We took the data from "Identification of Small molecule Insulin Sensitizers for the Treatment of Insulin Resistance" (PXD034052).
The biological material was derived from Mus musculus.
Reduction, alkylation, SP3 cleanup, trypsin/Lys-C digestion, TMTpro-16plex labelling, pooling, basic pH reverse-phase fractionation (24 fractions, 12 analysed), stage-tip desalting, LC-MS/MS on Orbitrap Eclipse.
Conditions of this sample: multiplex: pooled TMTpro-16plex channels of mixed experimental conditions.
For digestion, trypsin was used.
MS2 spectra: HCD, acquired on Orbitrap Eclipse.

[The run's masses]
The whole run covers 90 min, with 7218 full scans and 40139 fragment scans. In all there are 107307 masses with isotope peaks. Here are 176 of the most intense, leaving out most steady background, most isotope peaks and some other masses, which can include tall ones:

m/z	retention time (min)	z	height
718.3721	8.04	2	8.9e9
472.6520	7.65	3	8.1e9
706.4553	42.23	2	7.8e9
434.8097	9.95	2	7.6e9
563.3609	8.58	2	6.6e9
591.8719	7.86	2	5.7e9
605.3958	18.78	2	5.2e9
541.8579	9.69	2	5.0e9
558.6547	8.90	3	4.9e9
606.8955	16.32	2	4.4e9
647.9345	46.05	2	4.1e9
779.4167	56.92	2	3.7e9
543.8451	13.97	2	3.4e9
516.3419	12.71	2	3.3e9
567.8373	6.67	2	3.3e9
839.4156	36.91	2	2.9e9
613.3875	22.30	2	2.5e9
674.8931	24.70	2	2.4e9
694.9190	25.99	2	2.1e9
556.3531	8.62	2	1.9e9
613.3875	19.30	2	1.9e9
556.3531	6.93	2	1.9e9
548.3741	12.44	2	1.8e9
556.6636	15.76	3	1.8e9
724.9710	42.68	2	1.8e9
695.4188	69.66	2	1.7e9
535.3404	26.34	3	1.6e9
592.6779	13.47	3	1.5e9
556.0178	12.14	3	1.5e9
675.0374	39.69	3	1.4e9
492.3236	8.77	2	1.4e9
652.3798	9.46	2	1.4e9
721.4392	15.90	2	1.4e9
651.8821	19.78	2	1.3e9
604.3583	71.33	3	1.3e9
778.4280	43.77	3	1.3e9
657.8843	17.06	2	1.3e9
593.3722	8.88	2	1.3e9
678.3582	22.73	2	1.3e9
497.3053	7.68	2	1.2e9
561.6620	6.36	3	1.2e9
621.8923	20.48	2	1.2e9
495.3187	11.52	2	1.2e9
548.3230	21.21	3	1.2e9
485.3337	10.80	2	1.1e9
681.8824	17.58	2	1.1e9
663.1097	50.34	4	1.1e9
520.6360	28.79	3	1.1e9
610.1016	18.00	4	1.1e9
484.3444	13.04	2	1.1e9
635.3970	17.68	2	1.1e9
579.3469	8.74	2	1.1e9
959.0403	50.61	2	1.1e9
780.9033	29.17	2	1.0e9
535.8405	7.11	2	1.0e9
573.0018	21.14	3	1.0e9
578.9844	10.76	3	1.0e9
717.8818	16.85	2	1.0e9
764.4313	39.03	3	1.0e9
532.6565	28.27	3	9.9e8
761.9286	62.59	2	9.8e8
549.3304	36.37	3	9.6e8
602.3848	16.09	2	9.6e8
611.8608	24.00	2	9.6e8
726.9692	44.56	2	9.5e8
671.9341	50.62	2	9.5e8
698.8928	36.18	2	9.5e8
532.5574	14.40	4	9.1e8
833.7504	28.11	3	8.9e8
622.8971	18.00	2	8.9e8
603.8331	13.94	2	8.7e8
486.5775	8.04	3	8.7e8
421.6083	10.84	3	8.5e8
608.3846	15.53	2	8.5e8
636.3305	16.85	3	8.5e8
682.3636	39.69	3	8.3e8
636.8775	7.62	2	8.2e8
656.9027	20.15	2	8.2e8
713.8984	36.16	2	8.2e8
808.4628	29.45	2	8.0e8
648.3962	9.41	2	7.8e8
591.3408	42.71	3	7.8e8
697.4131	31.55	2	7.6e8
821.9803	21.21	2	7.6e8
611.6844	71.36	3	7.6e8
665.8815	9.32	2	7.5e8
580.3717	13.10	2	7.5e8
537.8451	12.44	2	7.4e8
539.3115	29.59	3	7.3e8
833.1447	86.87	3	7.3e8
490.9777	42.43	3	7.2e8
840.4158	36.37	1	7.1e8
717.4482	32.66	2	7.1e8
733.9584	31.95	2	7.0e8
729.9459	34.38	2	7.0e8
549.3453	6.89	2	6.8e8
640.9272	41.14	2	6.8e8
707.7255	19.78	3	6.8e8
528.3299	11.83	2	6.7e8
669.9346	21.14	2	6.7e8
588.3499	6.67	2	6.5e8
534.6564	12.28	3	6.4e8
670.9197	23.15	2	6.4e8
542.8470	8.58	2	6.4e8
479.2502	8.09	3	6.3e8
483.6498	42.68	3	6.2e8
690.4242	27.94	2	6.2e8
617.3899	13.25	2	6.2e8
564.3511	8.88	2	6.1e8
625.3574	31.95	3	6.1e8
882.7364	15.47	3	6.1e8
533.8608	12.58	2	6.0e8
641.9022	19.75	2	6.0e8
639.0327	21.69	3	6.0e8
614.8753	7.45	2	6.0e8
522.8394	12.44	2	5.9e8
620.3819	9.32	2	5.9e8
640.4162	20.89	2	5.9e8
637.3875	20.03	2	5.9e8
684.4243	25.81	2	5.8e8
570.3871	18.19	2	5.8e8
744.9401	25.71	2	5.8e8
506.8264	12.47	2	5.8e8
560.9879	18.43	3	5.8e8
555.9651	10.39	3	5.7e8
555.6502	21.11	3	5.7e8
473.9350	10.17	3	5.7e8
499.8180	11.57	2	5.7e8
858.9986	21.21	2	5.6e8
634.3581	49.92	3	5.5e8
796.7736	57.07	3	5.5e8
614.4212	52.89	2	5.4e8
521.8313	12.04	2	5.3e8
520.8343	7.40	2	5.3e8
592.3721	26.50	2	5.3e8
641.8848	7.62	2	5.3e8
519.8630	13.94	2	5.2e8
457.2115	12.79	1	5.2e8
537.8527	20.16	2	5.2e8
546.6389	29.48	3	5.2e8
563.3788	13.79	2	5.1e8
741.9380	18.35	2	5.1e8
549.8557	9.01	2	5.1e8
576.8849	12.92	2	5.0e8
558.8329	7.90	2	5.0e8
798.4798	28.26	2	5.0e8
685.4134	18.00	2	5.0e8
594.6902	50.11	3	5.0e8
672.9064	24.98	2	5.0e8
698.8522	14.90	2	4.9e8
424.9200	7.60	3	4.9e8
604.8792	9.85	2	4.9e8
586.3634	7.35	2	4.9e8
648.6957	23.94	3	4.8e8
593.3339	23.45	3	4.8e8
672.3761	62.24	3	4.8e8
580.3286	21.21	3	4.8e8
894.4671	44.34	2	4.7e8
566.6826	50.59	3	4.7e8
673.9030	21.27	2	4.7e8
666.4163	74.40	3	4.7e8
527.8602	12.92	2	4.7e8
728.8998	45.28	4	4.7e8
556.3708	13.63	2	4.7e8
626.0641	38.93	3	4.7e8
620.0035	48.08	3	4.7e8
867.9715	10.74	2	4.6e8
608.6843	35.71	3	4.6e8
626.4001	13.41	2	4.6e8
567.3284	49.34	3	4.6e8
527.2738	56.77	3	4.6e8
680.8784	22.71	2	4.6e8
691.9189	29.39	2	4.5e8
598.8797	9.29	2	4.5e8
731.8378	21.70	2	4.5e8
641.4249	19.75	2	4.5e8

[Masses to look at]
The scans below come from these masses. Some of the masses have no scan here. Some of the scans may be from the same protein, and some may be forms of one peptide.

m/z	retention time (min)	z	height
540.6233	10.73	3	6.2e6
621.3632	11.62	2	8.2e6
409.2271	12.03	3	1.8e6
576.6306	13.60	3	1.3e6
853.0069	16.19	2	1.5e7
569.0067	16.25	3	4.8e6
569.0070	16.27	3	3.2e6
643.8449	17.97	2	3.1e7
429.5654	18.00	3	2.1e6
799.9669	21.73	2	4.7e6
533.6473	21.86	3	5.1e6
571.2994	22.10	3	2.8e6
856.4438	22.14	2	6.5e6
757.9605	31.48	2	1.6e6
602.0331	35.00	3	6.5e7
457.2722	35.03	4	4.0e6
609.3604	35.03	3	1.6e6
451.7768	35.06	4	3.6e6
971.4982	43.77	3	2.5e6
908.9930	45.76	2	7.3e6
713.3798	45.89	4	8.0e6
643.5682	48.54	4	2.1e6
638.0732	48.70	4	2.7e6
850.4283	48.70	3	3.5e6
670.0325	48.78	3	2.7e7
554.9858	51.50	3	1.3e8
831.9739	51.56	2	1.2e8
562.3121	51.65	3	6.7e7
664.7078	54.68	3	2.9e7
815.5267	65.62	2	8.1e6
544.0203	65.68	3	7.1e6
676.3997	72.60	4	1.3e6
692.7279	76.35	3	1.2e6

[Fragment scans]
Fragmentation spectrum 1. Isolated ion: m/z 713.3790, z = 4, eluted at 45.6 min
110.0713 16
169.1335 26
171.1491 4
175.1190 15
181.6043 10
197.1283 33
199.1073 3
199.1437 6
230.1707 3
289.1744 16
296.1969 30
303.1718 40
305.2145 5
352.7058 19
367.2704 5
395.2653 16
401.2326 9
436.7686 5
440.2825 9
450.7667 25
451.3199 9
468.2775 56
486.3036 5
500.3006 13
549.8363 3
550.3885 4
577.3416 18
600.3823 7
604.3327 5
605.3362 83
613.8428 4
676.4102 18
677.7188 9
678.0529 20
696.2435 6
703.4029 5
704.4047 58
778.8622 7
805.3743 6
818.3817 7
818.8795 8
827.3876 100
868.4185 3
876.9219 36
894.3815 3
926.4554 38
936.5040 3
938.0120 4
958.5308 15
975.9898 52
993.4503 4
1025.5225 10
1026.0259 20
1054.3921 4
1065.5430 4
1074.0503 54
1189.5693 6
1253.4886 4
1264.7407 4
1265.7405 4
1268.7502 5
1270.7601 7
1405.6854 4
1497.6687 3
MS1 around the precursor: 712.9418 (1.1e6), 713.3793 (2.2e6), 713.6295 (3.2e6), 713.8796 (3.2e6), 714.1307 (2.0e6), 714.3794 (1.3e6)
Likeliest peptide: [+304.2071]-YHVPVVVVPEGSTSDTQEQAILR with a sodium ion in place of a proton (+21.982 Da); the site is not settled
Confidence: probable
Protein: Dolichyl-diphosphooligosaccharide--protein glycosyltransferase subunit 2 (Rpn2, Q9DBG6)
Ions assigned: 827.39 is y15²⁺, 605.34 is b2, 704.40 is b3, 468.28 is b1, 1074.05 is y20²⁺, 975.99 is y18²⁺, 303.17 is b2²⁺, 926.46 is y17²⁺, 876.92 is y16²⁺, 197.13 is internal-VP, 296.20 is internal-VPV, 169.13 is internal-VP-CO, 450.77 is b5²⁺, 1026.03 is y19²⁺ iso1, 352.71 is b3²⁺, 676.41 is a3, 577.34 is a2, 110.07 is Imm-H, 395.27 is internal-VPVV, 958.53 is y8, 175.12 is y1, 500.30 is b6²⁺, 1025.52 is y19²⁺, 401.23 is b4²⁺, 440.28 is a1, 818.88 is y15-NH3²⁺, 600.38 is y5, 818.38 is y15-H2O²⁺, 778.86 is y14²⁺, 199.14 is internal-VV, 305.21 is whole tag, 1065.54 is y20-NH3²⁺, 171.15 is internal-VV-CO, 1405.69 is y13, 549.84 is b7²⁺

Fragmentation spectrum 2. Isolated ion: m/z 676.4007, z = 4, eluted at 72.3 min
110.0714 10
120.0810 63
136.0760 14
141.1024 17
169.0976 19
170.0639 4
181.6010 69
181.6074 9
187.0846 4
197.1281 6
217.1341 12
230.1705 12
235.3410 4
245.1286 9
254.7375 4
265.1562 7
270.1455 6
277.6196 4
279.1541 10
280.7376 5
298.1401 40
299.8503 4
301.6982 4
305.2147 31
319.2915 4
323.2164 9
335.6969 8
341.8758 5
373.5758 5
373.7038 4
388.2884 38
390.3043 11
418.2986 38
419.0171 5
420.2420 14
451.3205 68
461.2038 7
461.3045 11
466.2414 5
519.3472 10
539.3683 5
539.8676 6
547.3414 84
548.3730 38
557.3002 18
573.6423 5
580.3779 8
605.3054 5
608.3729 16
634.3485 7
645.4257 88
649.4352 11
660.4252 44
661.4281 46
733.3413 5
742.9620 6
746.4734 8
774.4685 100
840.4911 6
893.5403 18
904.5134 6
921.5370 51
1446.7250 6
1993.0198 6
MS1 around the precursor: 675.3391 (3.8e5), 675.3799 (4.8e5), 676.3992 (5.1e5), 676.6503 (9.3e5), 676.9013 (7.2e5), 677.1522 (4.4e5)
Likeliest peptide: [+304.2071]-IEINFPAEYPFK[+304.2071]PPK[+304.2071]
Confidence: secure
Protein: Ubiquitin-conjugating enzyme E2 L3 (Ube2l3, P68037)
Ions assigned: 774.47 is b4, 645.43 is y3, 547.34 is b2, 451.32 is y1, 120.08 is Imm-F, 921.54 is b5, 661.43 is y6²⁺, 660.43 is b3, 298.14 is internal-PAE, 418.30 is b1, 548.37 is y2, 305.21 is whole tag, 169.10 is internal-PA, 893.54 is a5, 141.10 is internal-PA-CO, 136.08 is Imm-Y, 217.13 is internal-FP-CO, 390.30 is a1, 519.35 is a2, 245.13 is internal-FP, 323.22 is y3²⁺, 746.47 is a4, 580.38 is internal-FK[+304.2071], 461.20 is internal-PAEY, 539.87 is y4²⁺ iso1, 840.49 is internal-YPFK[+304.2071], 742.96 is y7²⁺, 904.51 is b5-NH3, 539.37 is y4²⁺

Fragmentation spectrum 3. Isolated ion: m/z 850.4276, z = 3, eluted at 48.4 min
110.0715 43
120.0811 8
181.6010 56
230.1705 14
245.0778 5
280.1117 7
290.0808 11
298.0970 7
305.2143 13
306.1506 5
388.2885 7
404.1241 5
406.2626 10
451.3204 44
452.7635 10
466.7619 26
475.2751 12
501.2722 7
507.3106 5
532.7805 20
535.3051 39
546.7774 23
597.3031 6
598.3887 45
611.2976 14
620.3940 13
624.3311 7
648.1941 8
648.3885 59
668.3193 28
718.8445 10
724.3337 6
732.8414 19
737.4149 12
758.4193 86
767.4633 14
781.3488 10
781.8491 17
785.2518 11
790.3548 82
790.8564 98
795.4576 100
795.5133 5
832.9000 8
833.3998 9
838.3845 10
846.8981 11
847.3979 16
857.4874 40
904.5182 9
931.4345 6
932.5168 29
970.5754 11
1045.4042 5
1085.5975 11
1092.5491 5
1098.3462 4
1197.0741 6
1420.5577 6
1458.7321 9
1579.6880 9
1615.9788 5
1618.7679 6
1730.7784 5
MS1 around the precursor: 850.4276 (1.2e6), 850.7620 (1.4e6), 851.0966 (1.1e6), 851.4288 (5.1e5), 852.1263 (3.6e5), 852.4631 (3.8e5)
Likeliest peptide: [+304.2071]-TELFHC[+57.0215]ENEDLVC[+57.0215]FK[+304.2071]
Confidence: secure
Protein: Adenosine 5'-monophosphoramidase HINT3 (Hint3, Q9CPS6)
Ions assigned: 795.46 is b4, 790.86 is b10²⁺ iso1, 758.42 is y3, 790.35 is b10²⁺, 648.39 is b3, 598.39 is y2, 451.32 is y1, 110.07 is Imm-H, 857.49 is y4, 535.31 is b2, 932.52 is b5, 668.32 is b8²⁺, 466.76 is b5²⁺, 546.78 is b6²⁺, 732.84 is b9²⁺, 781.85 is b10-NH3²⁺, 847.40 is b11²⁺ iso1, 611.30 is b7²⁺, 767.46 is a4, 620.39 is a3, 305.21 is whole tag, 290.08 is internal-C[+57.0215]E, 1085.60 is y6, 970.58 is y5, 846.90 is b11²⁺, 781.35 is b10-H2O²⁺, 838.38 is b11-NH3²⁺, 406.26 is b1, 904.52 is a5, 120.08 is Imm-F, 298.10 is internal-HC[+57.0215], 724.33 is b9-NH3²⁺, 404.12 is internal-C[+57.0215]EN, 245.08 is internal-ED, 507.31 is a2, 1092.55 is b6

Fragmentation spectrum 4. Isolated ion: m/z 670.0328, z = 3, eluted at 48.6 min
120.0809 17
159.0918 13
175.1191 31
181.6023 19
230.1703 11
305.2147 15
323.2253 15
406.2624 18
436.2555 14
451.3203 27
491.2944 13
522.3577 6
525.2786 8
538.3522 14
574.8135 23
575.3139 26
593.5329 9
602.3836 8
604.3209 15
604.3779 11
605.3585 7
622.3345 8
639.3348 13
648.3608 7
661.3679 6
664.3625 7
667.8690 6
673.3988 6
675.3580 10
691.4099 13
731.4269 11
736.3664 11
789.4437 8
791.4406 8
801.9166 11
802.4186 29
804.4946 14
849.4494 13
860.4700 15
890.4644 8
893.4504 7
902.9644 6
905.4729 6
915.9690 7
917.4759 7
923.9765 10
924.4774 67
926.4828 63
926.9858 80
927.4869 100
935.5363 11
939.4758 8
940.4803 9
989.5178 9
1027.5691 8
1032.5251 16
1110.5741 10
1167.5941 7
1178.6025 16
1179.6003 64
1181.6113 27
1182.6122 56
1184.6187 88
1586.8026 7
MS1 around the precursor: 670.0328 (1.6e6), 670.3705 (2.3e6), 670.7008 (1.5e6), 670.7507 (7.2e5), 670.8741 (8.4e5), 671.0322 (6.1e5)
Likeliest peptide: no confident match

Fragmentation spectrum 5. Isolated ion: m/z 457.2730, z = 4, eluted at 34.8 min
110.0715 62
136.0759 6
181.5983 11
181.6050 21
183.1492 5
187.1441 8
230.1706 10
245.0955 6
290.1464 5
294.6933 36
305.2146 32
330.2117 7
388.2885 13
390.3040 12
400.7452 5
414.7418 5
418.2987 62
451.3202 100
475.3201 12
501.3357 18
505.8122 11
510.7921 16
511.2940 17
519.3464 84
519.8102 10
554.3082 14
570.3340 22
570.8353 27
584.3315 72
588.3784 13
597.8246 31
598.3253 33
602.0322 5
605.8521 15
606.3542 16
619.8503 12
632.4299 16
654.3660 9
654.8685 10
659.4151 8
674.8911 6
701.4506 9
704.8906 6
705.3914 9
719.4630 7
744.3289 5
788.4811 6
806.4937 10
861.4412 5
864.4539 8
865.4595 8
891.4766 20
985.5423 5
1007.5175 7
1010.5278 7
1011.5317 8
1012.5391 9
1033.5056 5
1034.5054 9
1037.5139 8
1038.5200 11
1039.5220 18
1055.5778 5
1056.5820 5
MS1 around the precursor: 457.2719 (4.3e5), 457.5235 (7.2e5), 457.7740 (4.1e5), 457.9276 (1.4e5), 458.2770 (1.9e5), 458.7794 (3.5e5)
Likeliest peptide: [+304.2071]-LTISSPLEAHK[+304.2071] + a sodium ion in place of a proton (+21.982 Da) (site open)
Confidence: probable
Protein: Splicing factor 3B subunit 3 (Sf3b3, Q921M3)
Ions assigned: 451.32 is y1, 519.35 is b2, 110.07 is Imm-H, 418.30 is b1, 294.69 is y2²⁺, 598.33 is y8²⁺ iso1, 305.21 is whole tag, 597.82 is y8²⁺, 501.34 is b2-H2O, 511.29 is y6²⁺ iso1, 510.79 is y6²⁺, 632.43 is b3, 554.31 is y7²⁺, 588.38 is y2, 390.30 is a1, 654.87 is y9²⁺ iso1, 806.49 is b5, 705.39 is y10²⁺ iso1, 654.37 is y9²⁺, 701.45 is b4-H2O, 659.42 is y3, 330.21 is y3²⁺, 719.46 is b4, 788.48 is b5-H2O, 704.89 is y10²⁺

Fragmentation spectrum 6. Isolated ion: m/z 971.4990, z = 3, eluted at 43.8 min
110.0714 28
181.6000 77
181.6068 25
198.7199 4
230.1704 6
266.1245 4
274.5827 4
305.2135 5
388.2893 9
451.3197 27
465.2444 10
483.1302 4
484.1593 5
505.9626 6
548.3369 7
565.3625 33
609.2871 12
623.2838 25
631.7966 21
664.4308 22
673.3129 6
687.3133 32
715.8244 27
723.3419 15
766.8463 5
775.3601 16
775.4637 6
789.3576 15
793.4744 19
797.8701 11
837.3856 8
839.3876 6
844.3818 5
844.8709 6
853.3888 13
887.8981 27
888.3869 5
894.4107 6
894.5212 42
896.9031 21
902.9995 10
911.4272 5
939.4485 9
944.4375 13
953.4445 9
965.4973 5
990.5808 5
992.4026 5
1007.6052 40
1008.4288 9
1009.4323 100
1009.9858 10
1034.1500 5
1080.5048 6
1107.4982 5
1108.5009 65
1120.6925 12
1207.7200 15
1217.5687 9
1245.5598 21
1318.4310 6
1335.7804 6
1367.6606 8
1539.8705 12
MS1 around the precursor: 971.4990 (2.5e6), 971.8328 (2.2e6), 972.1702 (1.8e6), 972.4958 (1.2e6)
Likeliest peptide: [+304.2071]-C[+57.0215]SGNGGGDVHQGFQSLLTEVNK[+304.2071]
Confidence: secure
Protein: Serpin B6 (Serpinb6, Q60854)
Ions assigned: 1009.43 is b8, 1108.50 is b9, 894.52 is y5, 1007.61 is y6, 565.36 is y2, 687.31 is b11²⁺, 110.07 is Imm-H, 451.32 is y1, 715.82 is b12²⁺, 887.90 is b15-H2O²⁺, 623.28 is b10²⁺, 664.43 is y3, 896.90 is b15²⁺, 1245.56 is b10, 793.47 is y4, 789.36 is b13²⁺, 723.34 is b4, 1207.72 is y8, 853.39 is b14²⁺, 944.44 is b16-H2O²⁺, 1539.87 is y11, 1120.69 is y7, 903.00 is y13²⁺, 465.24 is b1, 1009.99 is b17²⁺, 953.44 is b16²⁺, 1217.57 is a10, 837.39 is b6, 548.34 is y2-NH3, 1080.50 is a9, 1335.78 is y9, 844.87 is b14-NH3²⁺, 894.41 is b7, 775.46 is y4-H2O, 965.50 is precursor-H2O³⁺, 992.40 is b8-NH3, 305.21 is whole tag, 990.58 is y6-NH3, 888.39 is b15-NH3²⁺, 844.38 is b14-H2O²⁺, 266.12 is internal-HQ

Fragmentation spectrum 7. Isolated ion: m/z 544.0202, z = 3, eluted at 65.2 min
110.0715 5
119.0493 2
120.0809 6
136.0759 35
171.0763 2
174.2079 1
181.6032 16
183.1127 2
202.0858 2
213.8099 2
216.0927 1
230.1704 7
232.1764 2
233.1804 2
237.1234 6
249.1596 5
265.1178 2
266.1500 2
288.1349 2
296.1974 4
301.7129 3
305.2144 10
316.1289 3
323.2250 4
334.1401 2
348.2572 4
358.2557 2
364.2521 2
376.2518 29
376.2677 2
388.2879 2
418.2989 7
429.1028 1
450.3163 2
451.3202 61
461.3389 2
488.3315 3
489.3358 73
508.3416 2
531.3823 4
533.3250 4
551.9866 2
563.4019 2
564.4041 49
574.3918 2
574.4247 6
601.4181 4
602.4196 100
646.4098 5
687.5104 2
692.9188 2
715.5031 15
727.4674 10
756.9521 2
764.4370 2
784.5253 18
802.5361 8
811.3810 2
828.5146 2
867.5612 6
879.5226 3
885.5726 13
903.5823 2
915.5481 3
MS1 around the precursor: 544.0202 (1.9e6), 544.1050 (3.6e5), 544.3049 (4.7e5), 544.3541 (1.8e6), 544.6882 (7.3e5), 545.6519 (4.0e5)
Likeliest peptide: [+304.2071]-ALLLSTYIK[+304.2071]
Confidence: secure
Protein: AP-2 complex subunit alpha-1 (Ap2a1, P17426) (or a close relative)
Ions assigned: 602.42 is b3, 489.34 is b2, 451.32 is y1, 564.40 is y2, 136.08 is Imm-Y, 376.25 is b1, 784.53 is b5-H2O, 715.50 is b4, 885.57 is b6-H2O, 727.47 is y3, 305.21 is whole tag, 802.54 is b5, 237.12 is internal-TY-CO, 574.42 is a3, 348.26 is a1, 915.55 is y5, 461.34 is a2, 828.51 is y4, 687.51 is a4, 903.58 is b6, 265.12 is internal-TY

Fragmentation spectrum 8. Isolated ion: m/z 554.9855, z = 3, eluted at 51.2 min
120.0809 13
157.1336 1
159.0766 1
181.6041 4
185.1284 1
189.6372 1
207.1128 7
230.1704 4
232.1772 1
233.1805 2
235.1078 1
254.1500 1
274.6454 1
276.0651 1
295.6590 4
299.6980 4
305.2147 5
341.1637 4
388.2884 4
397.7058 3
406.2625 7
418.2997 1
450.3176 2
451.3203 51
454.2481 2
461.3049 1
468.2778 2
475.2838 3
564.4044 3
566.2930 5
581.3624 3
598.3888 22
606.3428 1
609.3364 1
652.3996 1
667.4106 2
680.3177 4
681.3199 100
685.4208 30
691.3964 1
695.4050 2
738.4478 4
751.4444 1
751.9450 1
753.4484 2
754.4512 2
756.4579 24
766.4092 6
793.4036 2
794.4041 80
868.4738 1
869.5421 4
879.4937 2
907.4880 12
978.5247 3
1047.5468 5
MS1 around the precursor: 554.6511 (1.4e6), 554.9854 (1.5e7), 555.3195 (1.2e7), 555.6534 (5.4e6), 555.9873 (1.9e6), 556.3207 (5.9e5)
Likeliest peptide: [+304.2071]-TC[+57.0215]DLLASFK[+304.2071]
Confidence: secure
Protein: Serpin B6 (Serpinb6, Q60854)
Ions assigned: 681.32 is b3, 794.40 is b4, 451.32 is y1, 685.42 is y3, 756.46 is y4, 598.39 is y2, 120.08 is Imm-F, 907.49 is b5, 207.11 is internal-SF-CO, 406.26 is b1, 766.41 is a4, 305.21 is whole tag, 566.29 is b2, 1047.55 is b7-H2O, 738.45 is y4-H2O, 869.54 is y5, 299.70 is y2²⁺, 581.36 is y2-NH3, 978.52 is b6, 667.41 is y3-H2O, 879.49 is a5, 276.07 is internal-C[+57.0215]D, 185.13 is internal-LA, 235.11 is internal-SF, 157.13 is internal-LA-CO, 159.08 is internal-AS

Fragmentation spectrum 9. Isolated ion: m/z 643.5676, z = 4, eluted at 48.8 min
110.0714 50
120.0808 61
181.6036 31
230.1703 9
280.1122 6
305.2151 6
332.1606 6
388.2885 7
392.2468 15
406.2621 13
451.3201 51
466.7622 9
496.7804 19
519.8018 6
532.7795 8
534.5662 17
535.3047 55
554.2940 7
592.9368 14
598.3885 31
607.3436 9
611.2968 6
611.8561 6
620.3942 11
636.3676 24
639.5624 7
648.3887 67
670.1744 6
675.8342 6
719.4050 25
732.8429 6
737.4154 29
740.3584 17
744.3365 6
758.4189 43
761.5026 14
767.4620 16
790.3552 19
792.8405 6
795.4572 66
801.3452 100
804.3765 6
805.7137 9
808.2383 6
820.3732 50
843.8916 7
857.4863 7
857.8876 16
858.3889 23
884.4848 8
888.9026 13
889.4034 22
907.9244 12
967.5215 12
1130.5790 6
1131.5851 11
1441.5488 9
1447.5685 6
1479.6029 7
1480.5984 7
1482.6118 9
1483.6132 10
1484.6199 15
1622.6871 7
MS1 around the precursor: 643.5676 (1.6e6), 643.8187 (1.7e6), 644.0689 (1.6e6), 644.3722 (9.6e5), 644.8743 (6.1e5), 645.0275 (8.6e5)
Relative to scan 3, this peptide measures about 21.98 Da heavier. The peaks in common include scan 3's b4, b5²⁺, b7²⁺, b9²⁺, y1, y2, y3 and y4. Moved by the same mass, divided by the ion's charge: scan 3's b10²⁺ to 801.35, b11²⁺ to 857.89.
Likeliest peptide: [+304.2071]-TELFHC[+57.0215]ENEDLVC[+57.0215]FK[+304.2071] + a sodium ion in place of a proton (+21.982 Da) (site open)
Confidence: probable
Protein: Adenosine 5'-monophosphoramidase HINT3 (Hint3, Q9CPS6)
Ions assigned: 801.35 is b10²⁺, 648.39 is b3, 795.46 is b4, 120.08 is Imm-F, 535.30 is b2, 451.32 is y1, 110.07 is Imm-H, 820.37 is y10²⁺, 758.42 is y3, 598.39 is y2, 858.39 is b11²⁺ iso1, 889.40 is y11²⁺ iso1, 740.36 is y9²⁺, 857.89 is b11²⁺, 767.46 is a4, 592.94 is y11³⁺, 888.90 is y11²⁺, 406.26 is b1, 620.39 is a3, 466.76 is b5²⁺, 554.29 is y6²⁺, 857.49 is y4, 611.30 is b7²⁺, 305.22 is whole tag, 675.83 is y8²⁺, 732.84 is b9²⁺

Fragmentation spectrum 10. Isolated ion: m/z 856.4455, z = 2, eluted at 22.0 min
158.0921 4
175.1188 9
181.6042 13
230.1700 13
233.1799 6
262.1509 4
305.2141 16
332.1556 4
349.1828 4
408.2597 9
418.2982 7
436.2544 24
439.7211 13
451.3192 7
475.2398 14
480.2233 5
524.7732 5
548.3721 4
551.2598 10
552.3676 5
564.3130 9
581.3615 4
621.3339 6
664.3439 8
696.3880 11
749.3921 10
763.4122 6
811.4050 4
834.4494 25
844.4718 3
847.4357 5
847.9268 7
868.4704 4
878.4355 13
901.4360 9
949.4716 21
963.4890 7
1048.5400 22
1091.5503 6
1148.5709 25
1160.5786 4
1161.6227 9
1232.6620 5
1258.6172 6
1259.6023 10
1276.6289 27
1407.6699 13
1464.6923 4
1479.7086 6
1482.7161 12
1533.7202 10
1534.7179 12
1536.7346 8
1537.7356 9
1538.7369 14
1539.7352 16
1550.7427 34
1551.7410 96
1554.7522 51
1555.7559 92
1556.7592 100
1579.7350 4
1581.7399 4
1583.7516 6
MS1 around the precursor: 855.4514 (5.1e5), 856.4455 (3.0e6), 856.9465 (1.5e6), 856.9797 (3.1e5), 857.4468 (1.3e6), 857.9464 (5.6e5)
Likeliest peptide: [+304.2071]-MQGQEAVLAMSSR
Confidence: secure
Protein: Splicing factor 3B subunit 3 (Sf3b3, Q921M3)
Ions assigned: 1276.63 is y12, 834.45 is y8, 1148.57 is y11, 436.25 is b1, 1048.54 is b7, 949.47 is b6, 305.21 is whole tag, 878.44 is b5, 1259.60 is y12-NH3, 551.26 is y5, 749.39 is b4, 408.26 is a1, 175.12 is y1, 564.31 is b2, 1161.62 is b8, 664.34 is y6, 847.93 is precursor-NH3²⁺, 963.49 is y9, 1258.62 is y12-H2O, 1091.55 is y10, 621.33 is b3, 763.41 is y7, 1232.66 is b9, 480.22 is y4, 847.44 is precursor-H2O²⁺, 349.18 is y3, 332.16 is y3-NH3, 158.09 is y1-NH3, 262.15 is y2

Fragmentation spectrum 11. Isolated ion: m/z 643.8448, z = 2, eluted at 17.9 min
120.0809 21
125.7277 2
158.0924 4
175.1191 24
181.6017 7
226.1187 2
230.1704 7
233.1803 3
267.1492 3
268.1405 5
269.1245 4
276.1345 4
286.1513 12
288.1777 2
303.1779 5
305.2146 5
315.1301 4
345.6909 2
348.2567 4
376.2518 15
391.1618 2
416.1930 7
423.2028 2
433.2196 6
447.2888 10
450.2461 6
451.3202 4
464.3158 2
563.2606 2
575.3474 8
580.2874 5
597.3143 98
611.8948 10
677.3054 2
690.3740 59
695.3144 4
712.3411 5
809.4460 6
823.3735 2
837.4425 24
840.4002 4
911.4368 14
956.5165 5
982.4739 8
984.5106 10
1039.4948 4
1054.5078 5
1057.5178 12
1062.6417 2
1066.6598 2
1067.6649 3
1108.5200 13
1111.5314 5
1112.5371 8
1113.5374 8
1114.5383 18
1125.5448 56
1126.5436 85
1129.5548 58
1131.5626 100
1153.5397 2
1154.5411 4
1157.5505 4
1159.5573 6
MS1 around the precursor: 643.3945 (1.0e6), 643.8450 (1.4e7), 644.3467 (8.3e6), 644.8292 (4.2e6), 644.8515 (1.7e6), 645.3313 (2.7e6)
Likeliest peptide: [+304.2071]-AAQDFFQR
Confidence: secure
Protein: AP-2 complex subunit alpha-1 (Ap2a1, P17426)
Ions assigned: 597.31 is y4, 690.37 is b4, 837.44 is b5, 175.12 is y1, 120.08 is Imm-F, 376.25 is b1, 911.44 is y7, 286.15 is y2-NH3, 447.29 is b2, 984.51 is b6, 575.35 is b3, 433.22 is y3-NH3, 450.25 is y3, 809.45 is a5, 712.34 is y5, 305.21 is whole tag, 303.18 is y2, 580.29 is y4-NH3, 956.52 is a6, 276.13 is internal-FQ, 695.31 is y5-NH3, 348.26 is a1, 315.13 is internal-AQD, 840.40 is y6, 158.09 is y1-NH3, 391.16 is internal-QDF, 823.37 is y6-NH3, 423.20 is internal-FFQ

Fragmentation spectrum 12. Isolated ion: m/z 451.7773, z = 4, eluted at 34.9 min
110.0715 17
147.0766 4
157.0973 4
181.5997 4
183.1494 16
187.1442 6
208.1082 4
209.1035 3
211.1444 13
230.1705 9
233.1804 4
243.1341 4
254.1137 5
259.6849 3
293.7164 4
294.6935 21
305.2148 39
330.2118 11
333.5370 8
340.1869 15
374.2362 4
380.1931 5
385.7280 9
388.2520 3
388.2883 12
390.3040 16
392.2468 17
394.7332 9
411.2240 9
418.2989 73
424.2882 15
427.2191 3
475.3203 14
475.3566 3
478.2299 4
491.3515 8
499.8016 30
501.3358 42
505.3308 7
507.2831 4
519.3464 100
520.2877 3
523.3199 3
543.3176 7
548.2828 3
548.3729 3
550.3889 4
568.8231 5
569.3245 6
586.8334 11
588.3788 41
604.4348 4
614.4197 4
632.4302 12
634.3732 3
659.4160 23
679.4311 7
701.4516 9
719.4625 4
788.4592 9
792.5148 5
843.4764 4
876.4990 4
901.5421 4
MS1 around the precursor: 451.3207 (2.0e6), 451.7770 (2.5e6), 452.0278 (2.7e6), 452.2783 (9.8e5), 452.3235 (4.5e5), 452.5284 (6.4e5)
Relative to scan 5, this peptide measures about 21.98 Da lighter. The peaks in common include scan 5's b1, b2, b3, b4, y2, y2²⁺, y3 and y3²⁺. Moved by the same mass, divided by the ion's charge: scan 5's y6²⁺ to 499.80, y7²⁺ to 543.32, y8²⁺ to 586.83.
Likeliest peptide: [+304.2071]-LTISSPLEAHK[+304.2071]
Confidence: secure
Protein: Splicing factor 3B subunit 3 (Sf3b3, Q921M3)
Ions assigned: 519.35 is b2, 418.30 is b1, 501.34 is b2-H2O, 588.38 is y2, 305.21 is whole tag, 499.80 is y6²⁺, 659.42 is y3, 294.69 is y2²⁺, 110.07 is Imm-H, 183.15 is internal-PL-CO, 390.30 is a1, 340.19 is internal-PLE, 211.14 is internal-PL, 632.43 is b3, 586.83 is y8²⁺, 330.21 is y3²⁺, 385.73 is y4-H2O²⁺, 394.73 is y4²⁺, 701.45 is b4-H2O, 788.46 is y4, 411.22 is internal-PLEA, 491.35 is a2, 333.54 is y6³⁺, 543.32 is y7²⁺, 614.42 is b3-H2O, 243.13 is internal-LE, 901.54 is y5, 719.46 is b4, 604.43 is a3, 209.10 is internal-AH, 634.37 is y9-H2O²⁺, 427.22 is internal-SPLE, 548.28 is internal-PLEAH

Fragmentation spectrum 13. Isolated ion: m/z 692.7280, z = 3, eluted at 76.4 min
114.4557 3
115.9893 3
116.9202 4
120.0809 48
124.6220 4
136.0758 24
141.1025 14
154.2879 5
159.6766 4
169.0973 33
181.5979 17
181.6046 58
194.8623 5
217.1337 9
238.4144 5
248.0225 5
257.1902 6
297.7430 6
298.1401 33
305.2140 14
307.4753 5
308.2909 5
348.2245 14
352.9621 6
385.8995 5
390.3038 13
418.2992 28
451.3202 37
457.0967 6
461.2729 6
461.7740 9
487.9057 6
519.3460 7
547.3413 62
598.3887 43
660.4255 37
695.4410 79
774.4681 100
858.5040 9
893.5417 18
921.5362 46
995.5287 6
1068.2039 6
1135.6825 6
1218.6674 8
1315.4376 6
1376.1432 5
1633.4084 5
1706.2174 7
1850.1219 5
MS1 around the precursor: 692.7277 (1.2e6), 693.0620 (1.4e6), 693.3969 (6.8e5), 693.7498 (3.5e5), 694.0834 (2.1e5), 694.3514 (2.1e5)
Against scan 2, this peptide measures about 626.41 Da lighter. The peaks in common include scan 2's b1, b2, b3, b4, b5 and y1. Shifted by that mass, divided by the ion's charge: scan 2's y6²⁺ to 348.22 (y3²⁺ here).
Likeliest peptide: [+304.2071]-IEINFPAEYPFK[+304.2071]
Confidence: secure
Protein: Ubiquitin-conjugating enzyme E2 L3 (Ube2l3, P68037)
Ions assigned: 774.47 is b4, 695.44 is y3, 547.34 is b2, 120.08 is Imm-F, 921.54 is b5, 598.39 is y2, 660.43 is b3, 451.32 is y1, 169.10 is internal-PA, 298.14 is internal-PAE, 418.30 is b1, 136.08 is Imm-Y, 893.54 is a5, 305.21 is whole tag, 348.22 is y3²⁺, 141.10 is internal-PA-CO, 390.30 is a1, 858.50 is y4, 1218.67 is b8, 519.35 is a2

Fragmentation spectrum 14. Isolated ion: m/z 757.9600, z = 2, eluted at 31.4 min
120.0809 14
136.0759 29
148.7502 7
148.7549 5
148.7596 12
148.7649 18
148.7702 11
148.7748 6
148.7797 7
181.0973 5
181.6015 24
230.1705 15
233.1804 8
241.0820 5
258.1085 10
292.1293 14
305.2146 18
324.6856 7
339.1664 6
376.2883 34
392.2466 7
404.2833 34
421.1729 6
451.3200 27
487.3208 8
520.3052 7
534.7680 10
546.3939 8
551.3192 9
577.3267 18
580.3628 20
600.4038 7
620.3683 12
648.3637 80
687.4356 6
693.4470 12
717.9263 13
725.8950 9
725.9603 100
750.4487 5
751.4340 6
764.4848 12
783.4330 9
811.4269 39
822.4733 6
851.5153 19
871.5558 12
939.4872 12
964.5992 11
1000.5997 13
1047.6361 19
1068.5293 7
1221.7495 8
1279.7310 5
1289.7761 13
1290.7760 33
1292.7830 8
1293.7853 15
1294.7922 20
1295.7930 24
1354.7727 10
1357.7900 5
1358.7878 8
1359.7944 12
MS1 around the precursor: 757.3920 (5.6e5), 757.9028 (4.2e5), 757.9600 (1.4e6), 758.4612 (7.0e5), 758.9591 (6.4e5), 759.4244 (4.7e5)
Likeliest peptide: [+304.2071]-VM[+15.9949]ISAIEK[+304.2071]
Confidence: secure
Protein: Splicing factor 3B subunit 3 (Sf3b3, Q921M3)
Ions assigned: 725.96 is precursor-CH4SO²⁺, 404.28 is b1, 376.29 is a1, 451.32 is y1, 580.36 is y2, 851.52 is y5, 1047.64 is y7-CH4SO, 305.21 is whole tag, 1000.60 is b7-CH4SO, 871.56 is b6-CH4SO, 693.45 is y3, 764.48 is y4, 964.60 is y6, 551.32 is b2, 487.32 is b2-CH4SO, 600.40 is b3-CH4SO, 687.44 is b4-CH4SO, 751.43 is b4, 822.47 is b5

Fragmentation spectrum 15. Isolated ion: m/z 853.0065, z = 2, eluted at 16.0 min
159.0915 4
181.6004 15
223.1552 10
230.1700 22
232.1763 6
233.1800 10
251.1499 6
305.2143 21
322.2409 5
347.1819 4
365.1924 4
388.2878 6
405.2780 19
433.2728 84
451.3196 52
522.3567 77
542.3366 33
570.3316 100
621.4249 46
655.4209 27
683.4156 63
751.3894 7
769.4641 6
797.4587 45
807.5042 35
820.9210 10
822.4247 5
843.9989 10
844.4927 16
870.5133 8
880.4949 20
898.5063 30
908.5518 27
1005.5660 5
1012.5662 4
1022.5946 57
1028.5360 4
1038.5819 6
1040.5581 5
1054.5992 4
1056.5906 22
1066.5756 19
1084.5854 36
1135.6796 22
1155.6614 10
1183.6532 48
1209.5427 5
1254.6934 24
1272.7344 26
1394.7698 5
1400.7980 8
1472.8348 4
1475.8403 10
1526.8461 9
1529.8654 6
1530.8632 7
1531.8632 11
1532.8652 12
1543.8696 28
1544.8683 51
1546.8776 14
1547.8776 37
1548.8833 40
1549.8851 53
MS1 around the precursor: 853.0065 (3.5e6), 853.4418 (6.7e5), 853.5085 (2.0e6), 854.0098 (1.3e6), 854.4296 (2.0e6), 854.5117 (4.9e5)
Likeliest peptide: [+304.2071]-QHINTWVAK[+304.2071]
Confidence: secure
Protein: Serpin B6 (Serpinb6, Q60854)
Ions assigned: 570.33 is b2, 433.27 is b1, 522.36 is y2, 683.42 is b3, 1022.59 is y6, 451.32 is y1, 1183.65 is b7, 621.42 is y3, 797.46 is b4, 1084.59 is b6, 807.50 is y4, 542.34 is a2, 898.51 is b5, 908.55 is y5, 655.42 is a3, 1272.73 is y8, 1254.69 is b8, 1056.59 is a6, 1135.68 is y7, 305.21 is whole tag, 880.49 is b5-H2O, 1066.58 is b6-H2O, 405.28 is a1, 844.49 is precursor-NH3²⁺, 844.00 is precursor-H2O²⁺, 223.16 is internal-HI-CO, 1155.66 is a7, 870.51 is a5, 251.15 is internal-HI, 769.46 is a4, 1005.57 is y6-NH3, 159.09 is Imm-W, 365.19 is internal-HIN

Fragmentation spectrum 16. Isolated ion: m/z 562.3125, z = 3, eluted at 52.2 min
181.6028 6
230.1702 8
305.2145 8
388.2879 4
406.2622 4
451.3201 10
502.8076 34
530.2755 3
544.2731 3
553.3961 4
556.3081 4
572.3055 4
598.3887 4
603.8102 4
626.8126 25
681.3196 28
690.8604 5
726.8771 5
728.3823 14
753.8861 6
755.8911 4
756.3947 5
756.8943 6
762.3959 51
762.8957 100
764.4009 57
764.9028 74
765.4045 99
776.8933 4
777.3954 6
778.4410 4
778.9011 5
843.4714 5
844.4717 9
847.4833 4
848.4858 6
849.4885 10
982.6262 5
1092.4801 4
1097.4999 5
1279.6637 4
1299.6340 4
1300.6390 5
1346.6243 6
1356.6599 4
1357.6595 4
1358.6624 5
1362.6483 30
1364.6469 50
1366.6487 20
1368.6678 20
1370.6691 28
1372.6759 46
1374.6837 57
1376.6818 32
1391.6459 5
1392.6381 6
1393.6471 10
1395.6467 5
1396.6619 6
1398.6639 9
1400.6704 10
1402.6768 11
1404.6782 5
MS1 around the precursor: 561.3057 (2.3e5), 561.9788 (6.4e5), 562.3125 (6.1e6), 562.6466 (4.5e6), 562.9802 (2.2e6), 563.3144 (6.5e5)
Likeliest peptide: unassigned

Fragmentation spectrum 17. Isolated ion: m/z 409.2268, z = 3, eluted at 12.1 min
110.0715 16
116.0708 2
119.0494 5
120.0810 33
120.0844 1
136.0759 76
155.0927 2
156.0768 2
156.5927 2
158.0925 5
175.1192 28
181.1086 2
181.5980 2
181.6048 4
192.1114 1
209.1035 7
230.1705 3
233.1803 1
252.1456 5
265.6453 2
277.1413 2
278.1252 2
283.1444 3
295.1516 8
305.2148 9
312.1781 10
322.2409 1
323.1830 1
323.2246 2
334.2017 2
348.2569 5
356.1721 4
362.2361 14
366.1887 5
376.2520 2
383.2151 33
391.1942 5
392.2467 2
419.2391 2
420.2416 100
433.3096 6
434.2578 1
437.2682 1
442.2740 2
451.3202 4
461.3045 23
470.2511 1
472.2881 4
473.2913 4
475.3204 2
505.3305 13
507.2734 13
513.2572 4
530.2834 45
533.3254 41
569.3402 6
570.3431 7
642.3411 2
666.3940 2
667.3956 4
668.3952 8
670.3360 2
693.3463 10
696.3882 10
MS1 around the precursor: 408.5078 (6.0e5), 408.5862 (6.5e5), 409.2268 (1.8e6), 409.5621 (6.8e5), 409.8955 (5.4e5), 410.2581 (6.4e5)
Likeliest peptide: [+304.2071]-DIYFAHR
Confidence: secure
Protein: Sphingomyelin phosphodiesterase 2 (Smpd2, O70572)
Ions assigned: 420.24 is b1, 136.08 is Imm-Y, 530.28 is y4, 533.33 is b2, 120.08 is Imm-F, 383.22 is y3, 175.12 is y1, 110.07 is Imm-H, 505.33 is a2, 312.18 is y2, 693.35 is y5, 696.39 is b3, 305.21 is whole tag, 668.40 is a3, 295.15 is y2-NH3, 209.10 is internal-AH, 158.09 is y1-NH3, 366.19 is y3-NH3, 356.17 is internal-FAH, 513.26 is y4-NH3, 156.59 is y2²⁺, 265.65 is y4²⁺, 181.11 is internal-AH-CO, 392.25 is a1, 192.11 is y3²⁺

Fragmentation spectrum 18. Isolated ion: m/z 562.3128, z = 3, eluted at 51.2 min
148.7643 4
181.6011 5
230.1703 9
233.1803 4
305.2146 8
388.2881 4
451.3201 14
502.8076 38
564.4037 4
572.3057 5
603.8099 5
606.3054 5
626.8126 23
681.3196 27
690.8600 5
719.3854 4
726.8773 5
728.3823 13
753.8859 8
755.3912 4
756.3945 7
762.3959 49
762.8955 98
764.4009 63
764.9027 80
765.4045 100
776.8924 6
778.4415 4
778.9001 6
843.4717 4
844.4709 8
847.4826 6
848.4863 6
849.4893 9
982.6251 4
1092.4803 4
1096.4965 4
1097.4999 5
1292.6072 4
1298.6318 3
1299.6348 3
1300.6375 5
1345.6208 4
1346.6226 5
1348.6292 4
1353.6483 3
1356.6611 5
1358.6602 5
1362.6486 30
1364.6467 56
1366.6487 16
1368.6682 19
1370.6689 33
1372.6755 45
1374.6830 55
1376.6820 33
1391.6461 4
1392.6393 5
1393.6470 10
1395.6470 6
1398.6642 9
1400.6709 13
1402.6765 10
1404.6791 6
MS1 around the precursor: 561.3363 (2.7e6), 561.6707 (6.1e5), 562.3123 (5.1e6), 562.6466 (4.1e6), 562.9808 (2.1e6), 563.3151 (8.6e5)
Likeliest peptide: no peptide assigned

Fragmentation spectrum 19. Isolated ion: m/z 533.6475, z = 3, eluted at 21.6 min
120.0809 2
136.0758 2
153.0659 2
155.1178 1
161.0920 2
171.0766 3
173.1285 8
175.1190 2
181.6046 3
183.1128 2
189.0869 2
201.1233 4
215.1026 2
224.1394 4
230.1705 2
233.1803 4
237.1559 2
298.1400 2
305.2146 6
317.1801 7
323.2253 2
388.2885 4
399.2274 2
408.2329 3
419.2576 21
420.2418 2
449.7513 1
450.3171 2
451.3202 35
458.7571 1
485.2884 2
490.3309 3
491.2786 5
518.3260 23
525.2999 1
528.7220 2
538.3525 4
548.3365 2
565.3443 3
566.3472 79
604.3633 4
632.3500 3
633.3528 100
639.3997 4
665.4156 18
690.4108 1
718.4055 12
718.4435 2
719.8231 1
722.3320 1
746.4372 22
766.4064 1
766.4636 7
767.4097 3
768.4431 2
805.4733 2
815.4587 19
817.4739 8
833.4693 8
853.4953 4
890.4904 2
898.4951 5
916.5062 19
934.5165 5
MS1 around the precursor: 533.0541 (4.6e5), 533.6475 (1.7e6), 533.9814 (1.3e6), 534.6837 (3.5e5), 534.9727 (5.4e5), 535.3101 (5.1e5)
Likeliest peptide: [+304.2071]-NVDLSTVDK[+304.2071]
Confidence: secure
Protein: Dolichyl-diphosphooligosaccharide--protein glycosyltransferase subunit 2 (Rpn2, Q9DBG6)
Ions assigned: 633.35 is b3, 566.35 is y2, 451.32 is y1, 518.33 is b2, 746.44 is b4, 419.26 is b1, 916.51 is b6-H2O, 815.46 is b5-H2O, 665.42 is y3, 173.13 is internal-LS-CO, 833.47 is b5, 766.46 is y4, 305.21 is whole tag, 934.52 is b6, 201.12 is internal-LS, 853.50 is y5, 171.08 is internal-ST-H2O, 490.33 is a2, 215.10 is internal-VD, 183.11 is internal-LS-H2O, 718.44 is a4, 548.34 is y2-H2O, 805.47 is a5, 161.09 is internal-ST-CO, 189.09 is internal-ST

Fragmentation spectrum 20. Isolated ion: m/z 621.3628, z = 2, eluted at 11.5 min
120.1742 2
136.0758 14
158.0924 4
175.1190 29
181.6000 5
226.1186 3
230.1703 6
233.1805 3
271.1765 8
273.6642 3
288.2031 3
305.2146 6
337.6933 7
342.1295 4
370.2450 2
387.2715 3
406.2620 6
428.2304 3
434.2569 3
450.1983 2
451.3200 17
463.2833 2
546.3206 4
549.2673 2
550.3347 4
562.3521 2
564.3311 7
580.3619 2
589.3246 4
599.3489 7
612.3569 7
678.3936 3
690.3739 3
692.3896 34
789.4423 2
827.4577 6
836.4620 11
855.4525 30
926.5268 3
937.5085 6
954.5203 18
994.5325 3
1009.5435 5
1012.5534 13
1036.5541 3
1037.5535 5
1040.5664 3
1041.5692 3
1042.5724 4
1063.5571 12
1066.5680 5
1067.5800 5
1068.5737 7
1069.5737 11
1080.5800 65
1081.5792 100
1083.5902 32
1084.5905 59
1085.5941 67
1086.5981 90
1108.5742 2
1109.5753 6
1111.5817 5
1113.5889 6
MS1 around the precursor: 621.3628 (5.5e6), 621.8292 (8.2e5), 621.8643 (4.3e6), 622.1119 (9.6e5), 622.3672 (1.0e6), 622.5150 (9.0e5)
Likeliest peptide: [+304.2071]-TGTQYVLR
Confidence: secure
Protein: a variant or close relative of Serpin B6 (Serpinb6, Q60854)
Ions assigned: 692.39 is b4, 855.45 is b5, 175.12 is y1, 954.52 is b6, 136.08 is Imm-Y, 836.46 is y7, 271.18 is y2-NH3, 564.33 is b3, 612.36 is precursor-H2O²⁺, 406.26 is b1, 827.46 is a5, 305.21 is whole tag, 546.32 is b3-H2O, 158.09 is y1-NH3, 550.33 is y4, 288.20 is y2, 926.53 is a6, 387.27 is y3, 678.39 is y5, 450.20 is internal-GTQY, 463.28 is b2, 370.25 is y3-NH3

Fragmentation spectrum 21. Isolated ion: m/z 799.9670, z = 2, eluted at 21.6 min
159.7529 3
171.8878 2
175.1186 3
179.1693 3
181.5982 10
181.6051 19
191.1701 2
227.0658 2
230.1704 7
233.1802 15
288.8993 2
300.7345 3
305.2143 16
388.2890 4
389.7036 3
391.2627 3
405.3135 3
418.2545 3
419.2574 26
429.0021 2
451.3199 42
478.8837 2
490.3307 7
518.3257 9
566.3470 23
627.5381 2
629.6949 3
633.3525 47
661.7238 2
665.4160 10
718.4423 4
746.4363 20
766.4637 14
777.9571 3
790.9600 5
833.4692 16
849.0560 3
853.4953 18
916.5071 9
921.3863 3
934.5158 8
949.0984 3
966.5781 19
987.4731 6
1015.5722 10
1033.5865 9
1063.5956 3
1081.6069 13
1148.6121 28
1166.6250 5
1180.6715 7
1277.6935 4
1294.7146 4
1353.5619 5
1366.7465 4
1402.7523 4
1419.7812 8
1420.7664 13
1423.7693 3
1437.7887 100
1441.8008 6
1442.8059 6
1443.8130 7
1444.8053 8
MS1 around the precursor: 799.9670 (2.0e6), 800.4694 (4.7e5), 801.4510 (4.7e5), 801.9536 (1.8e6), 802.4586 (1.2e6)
Same neutral mass as scan 19, in a different charge state and at about the same time. Recurring here: scan 19's b4, b5, b6, y1, y2, y3, y4 and y5.
Likeliest peptide: [+304.2071]-NVDLSTVDK[+304.2071]
Confidence: secure
Protein: Dolichyl-diphosphooligosaccharide--protein glycosyltransferase subunit 2 (Rpn2, Q9DBG6)
Ions assigned: 633.35 is b3, 451.32 is y1, 1148.61 is b8, 419.26 is b1, 566.35 is y2, 746.44 is b4, 966.58 is y6, 853.50 is y5, 305.21 is whole tag, 833.47 is b5, 766.46 is y4, 1081.61 is y7, 665.42 is y3, 1015.57 is b7-H2O, 1033.59 is b7, 916.51 is b6-H2O, 518.33 is b2, 934.52 is b6, 1180.67 is y8, 490.33 is a2, 790.96 is precursor-H2O²⁺, 718.44 is a4, 391.26 is a1, 1063.60 is y7-H2O

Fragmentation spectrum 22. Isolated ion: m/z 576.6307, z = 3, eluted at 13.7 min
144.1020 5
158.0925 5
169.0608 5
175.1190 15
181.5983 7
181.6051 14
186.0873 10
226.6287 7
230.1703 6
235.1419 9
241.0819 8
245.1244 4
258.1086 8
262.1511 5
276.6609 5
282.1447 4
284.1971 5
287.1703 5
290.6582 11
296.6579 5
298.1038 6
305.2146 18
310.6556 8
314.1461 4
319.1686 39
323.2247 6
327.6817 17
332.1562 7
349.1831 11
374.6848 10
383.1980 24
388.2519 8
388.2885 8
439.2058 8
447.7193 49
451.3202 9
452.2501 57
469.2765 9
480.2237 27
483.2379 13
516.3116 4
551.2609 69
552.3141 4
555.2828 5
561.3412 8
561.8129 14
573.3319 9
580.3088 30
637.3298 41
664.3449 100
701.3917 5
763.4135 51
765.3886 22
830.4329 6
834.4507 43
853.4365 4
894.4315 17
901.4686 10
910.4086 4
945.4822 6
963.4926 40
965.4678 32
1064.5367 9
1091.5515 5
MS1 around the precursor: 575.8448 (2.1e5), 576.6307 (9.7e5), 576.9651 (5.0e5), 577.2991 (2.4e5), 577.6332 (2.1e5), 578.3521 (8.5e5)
Relative to scan 10, this peptide measures about 15.99 Da heavier. Recurring here: that scan's y3, y4, y5, y6, y7, y8, y9 and y10. Moved by the same mass: scan 10's b1 to 452.25, b2 to 580.31, b3 to 637.33, b4 to 765.39, b5 to 894.43.
Likeliest peptide: [+304.2071]-M[+15.9949]QGQEAVLAMSSR
Confidence: secure
Protein: Splicing factor 3B subunit 3 (Sf3b3, Q921M3)
Ions assigned: 664.34 is y6, 551.26 is y5, 452.25 is b1, 763.41 is y7, 834.45 is y8, 637.33 is b3, 963.49 is y9, 965.47 is b6, 580.31 is b2, 480.22 is y4, 765.39 is b4, 305.21 is whole tag, 894.43 is b5, 175.12 is y1, 349.18 is y3, 901.47 is b6-CH4SO, 186.09 is internal-QG, 573.33 is b3-CH4SO, 1064.54 is b7, 258.11 is internal-QE, 332.16 is y3-NH3, 830.43 is b5-CH4SO, 945.48 is y9-H2O, 158.09 is y1-NH3, 262.15 is y2, 1091.55 is y10, 701.39 is b4-CH4SO, 284.20 is internal-AVL, 314.15 is internal-QGQ, 516.31 is b2-CH4SO, 245.12 is y2-NH3, 552.31 is a2

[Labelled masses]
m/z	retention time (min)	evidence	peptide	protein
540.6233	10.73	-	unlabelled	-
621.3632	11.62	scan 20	[+304.2071]-TGTQYVLR	a variant or close relative of Serpinb6
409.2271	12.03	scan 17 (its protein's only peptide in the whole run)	[+304.2071]-DIYFAHR	Smpd2 (rests on one peptide)
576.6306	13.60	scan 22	[+304.2071]-M[+15.9949]QGQEAVLAMSSR	Sf3b3
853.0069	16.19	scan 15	[+304.2071]-QHINTWVAK[+304.2071]	Serpinb6
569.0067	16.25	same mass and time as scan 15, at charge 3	[+304.2071]-QHINTWVAK[+304.2071]	Serpinb6
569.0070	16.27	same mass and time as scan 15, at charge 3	[+304.2071]-QHINTWVAK[+304.2071]	Serpinb6
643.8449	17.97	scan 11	[+304.2071]-AAQDFFQR	Ap2a1
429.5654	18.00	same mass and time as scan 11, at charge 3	[+304.2071]-AAQDFFQR	Ap2a1
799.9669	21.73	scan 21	[+304.2071]-NVDLSTVDK[+304.2071]	Rpn2
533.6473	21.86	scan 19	[+304.2071]-NVDLSTVDK[+304.2071]	Rpn2
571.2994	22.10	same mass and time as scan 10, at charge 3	[+304.2071]-MQGQEAVLAMSSR	Sf3b3
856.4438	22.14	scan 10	[+304.2071]-MQGQEAVLAMSSR	Sf3b3
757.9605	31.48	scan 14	[+304.2071]-VM[+15.9949]ISAIEK[+304.2071]	Sf3b3
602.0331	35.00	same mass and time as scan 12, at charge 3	[+304.2071]-LTISSPLEAHK[+304.2071]	Sf3b3
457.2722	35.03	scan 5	[+304.2071]-LTISSPLEAHK[+304.2071], carrying a sodium ion in place of a proton (+21.982 Da) at an undetermined site	Sf3b3
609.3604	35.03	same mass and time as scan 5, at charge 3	[+304.2071]-LTISSPLEAHK[+304.2071] plus a sodium ion in place of a proton (+21.982 Da), site not determined	Sf3b3
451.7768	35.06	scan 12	[+304.2071]-LTISSPLEAHK[+304.2071]	Sf3b3
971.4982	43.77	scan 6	[+304.2071]-C[+57.0215]SGNGGGDVHQGFQSLLTEVNK[+304.2071]	Serpinb6
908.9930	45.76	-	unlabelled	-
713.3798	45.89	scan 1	[+304.2071]-YHVPVVVVPEGSTSDTQEQAILR and a sodium ion in place of a proton (+21.982 Da), position not fixed by the fragments	Rpn2
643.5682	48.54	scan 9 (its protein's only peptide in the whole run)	[+304.2071]-TELFHC[+57.0215]ENEDLVC[+57.0215]FK[+304.2071] plus a sodium ion in place of a proton (+21.982 Da), site not determined	Hint3 (rests on one peptide)
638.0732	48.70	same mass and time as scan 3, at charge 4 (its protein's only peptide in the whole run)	[+304.2071]-TELFHC[+57.0215]ENEDLVC[+57.0215]FK[+304.2071]	Hint3 (rests on one peptide)
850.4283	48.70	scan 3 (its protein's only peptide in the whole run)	[+304.2071]-TELFHC[+57.0215]ENEDLVC[+57.0215]FK[+304.2071]	Hint3 (rests on one peptide)
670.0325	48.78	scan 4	unlabelled	-
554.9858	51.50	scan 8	[+304.2071]-TC[+57.0215]DLLASFK[+304.2071]	Serpinb6
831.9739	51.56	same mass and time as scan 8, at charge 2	[+304.2071]-TC[+57.0215]DLLASFK[+304.2071]	Serpinb6
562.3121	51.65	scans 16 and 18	unlabelled	-
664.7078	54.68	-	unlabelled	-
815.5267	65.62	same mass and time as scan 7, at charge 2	[+304.2071]-ALLLSTYIK[+304.2071]	Ap2a1 (or a close relative)
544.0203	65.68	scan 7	[+304.2071]-ALLLSTYIK[+304.2071]	Ap2a1 (or a close relative)
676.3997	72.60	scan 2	[+304.2071]-IEINFPAEYPFK[+304.2071]PPK[+304.2071]	Ube2l3
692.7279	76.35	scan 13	[+304.2071]-IEINFPAEYPFK[+304.2071]	Ube2l3

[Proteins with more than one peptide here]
- Scans 1, 19 and 21: 2 peptides of Dolichyl-diphosphooligosaccharide--protein glycosyltransferase subunit 2 (Rpn2, Q9DBG6). These scans cover residues 267-289 and 377-385 of its 631 residues.
- Scans 2 and 13: 2 peptides of Ubiquitin-conjugating enzyme E2 L3 (Ube2l3, P68037). These scans cover residues 53-67 of its 154 residues.
- Scans 5, 10, 12, 14 and 22: 3 peptides of Splicing factor 3B subunit 3 (Sf3b3, Q921M3). These scans cover residues 130-137, 152-162 and 706-718 of its 1217 residues.
- Scans 6, 8, 15 and 20: 4 peptides of Serpin B6 (Serpinb6, Q60854) or of its close relatives.
- Scans 7 and 11: 2 peptides of AP-2 complex subunit alpha-1 (Ap2a1, P17426). These scans cover residues 539-547 and 871-878 of its 977 residues. 1 of the peptides could also come from a close relative.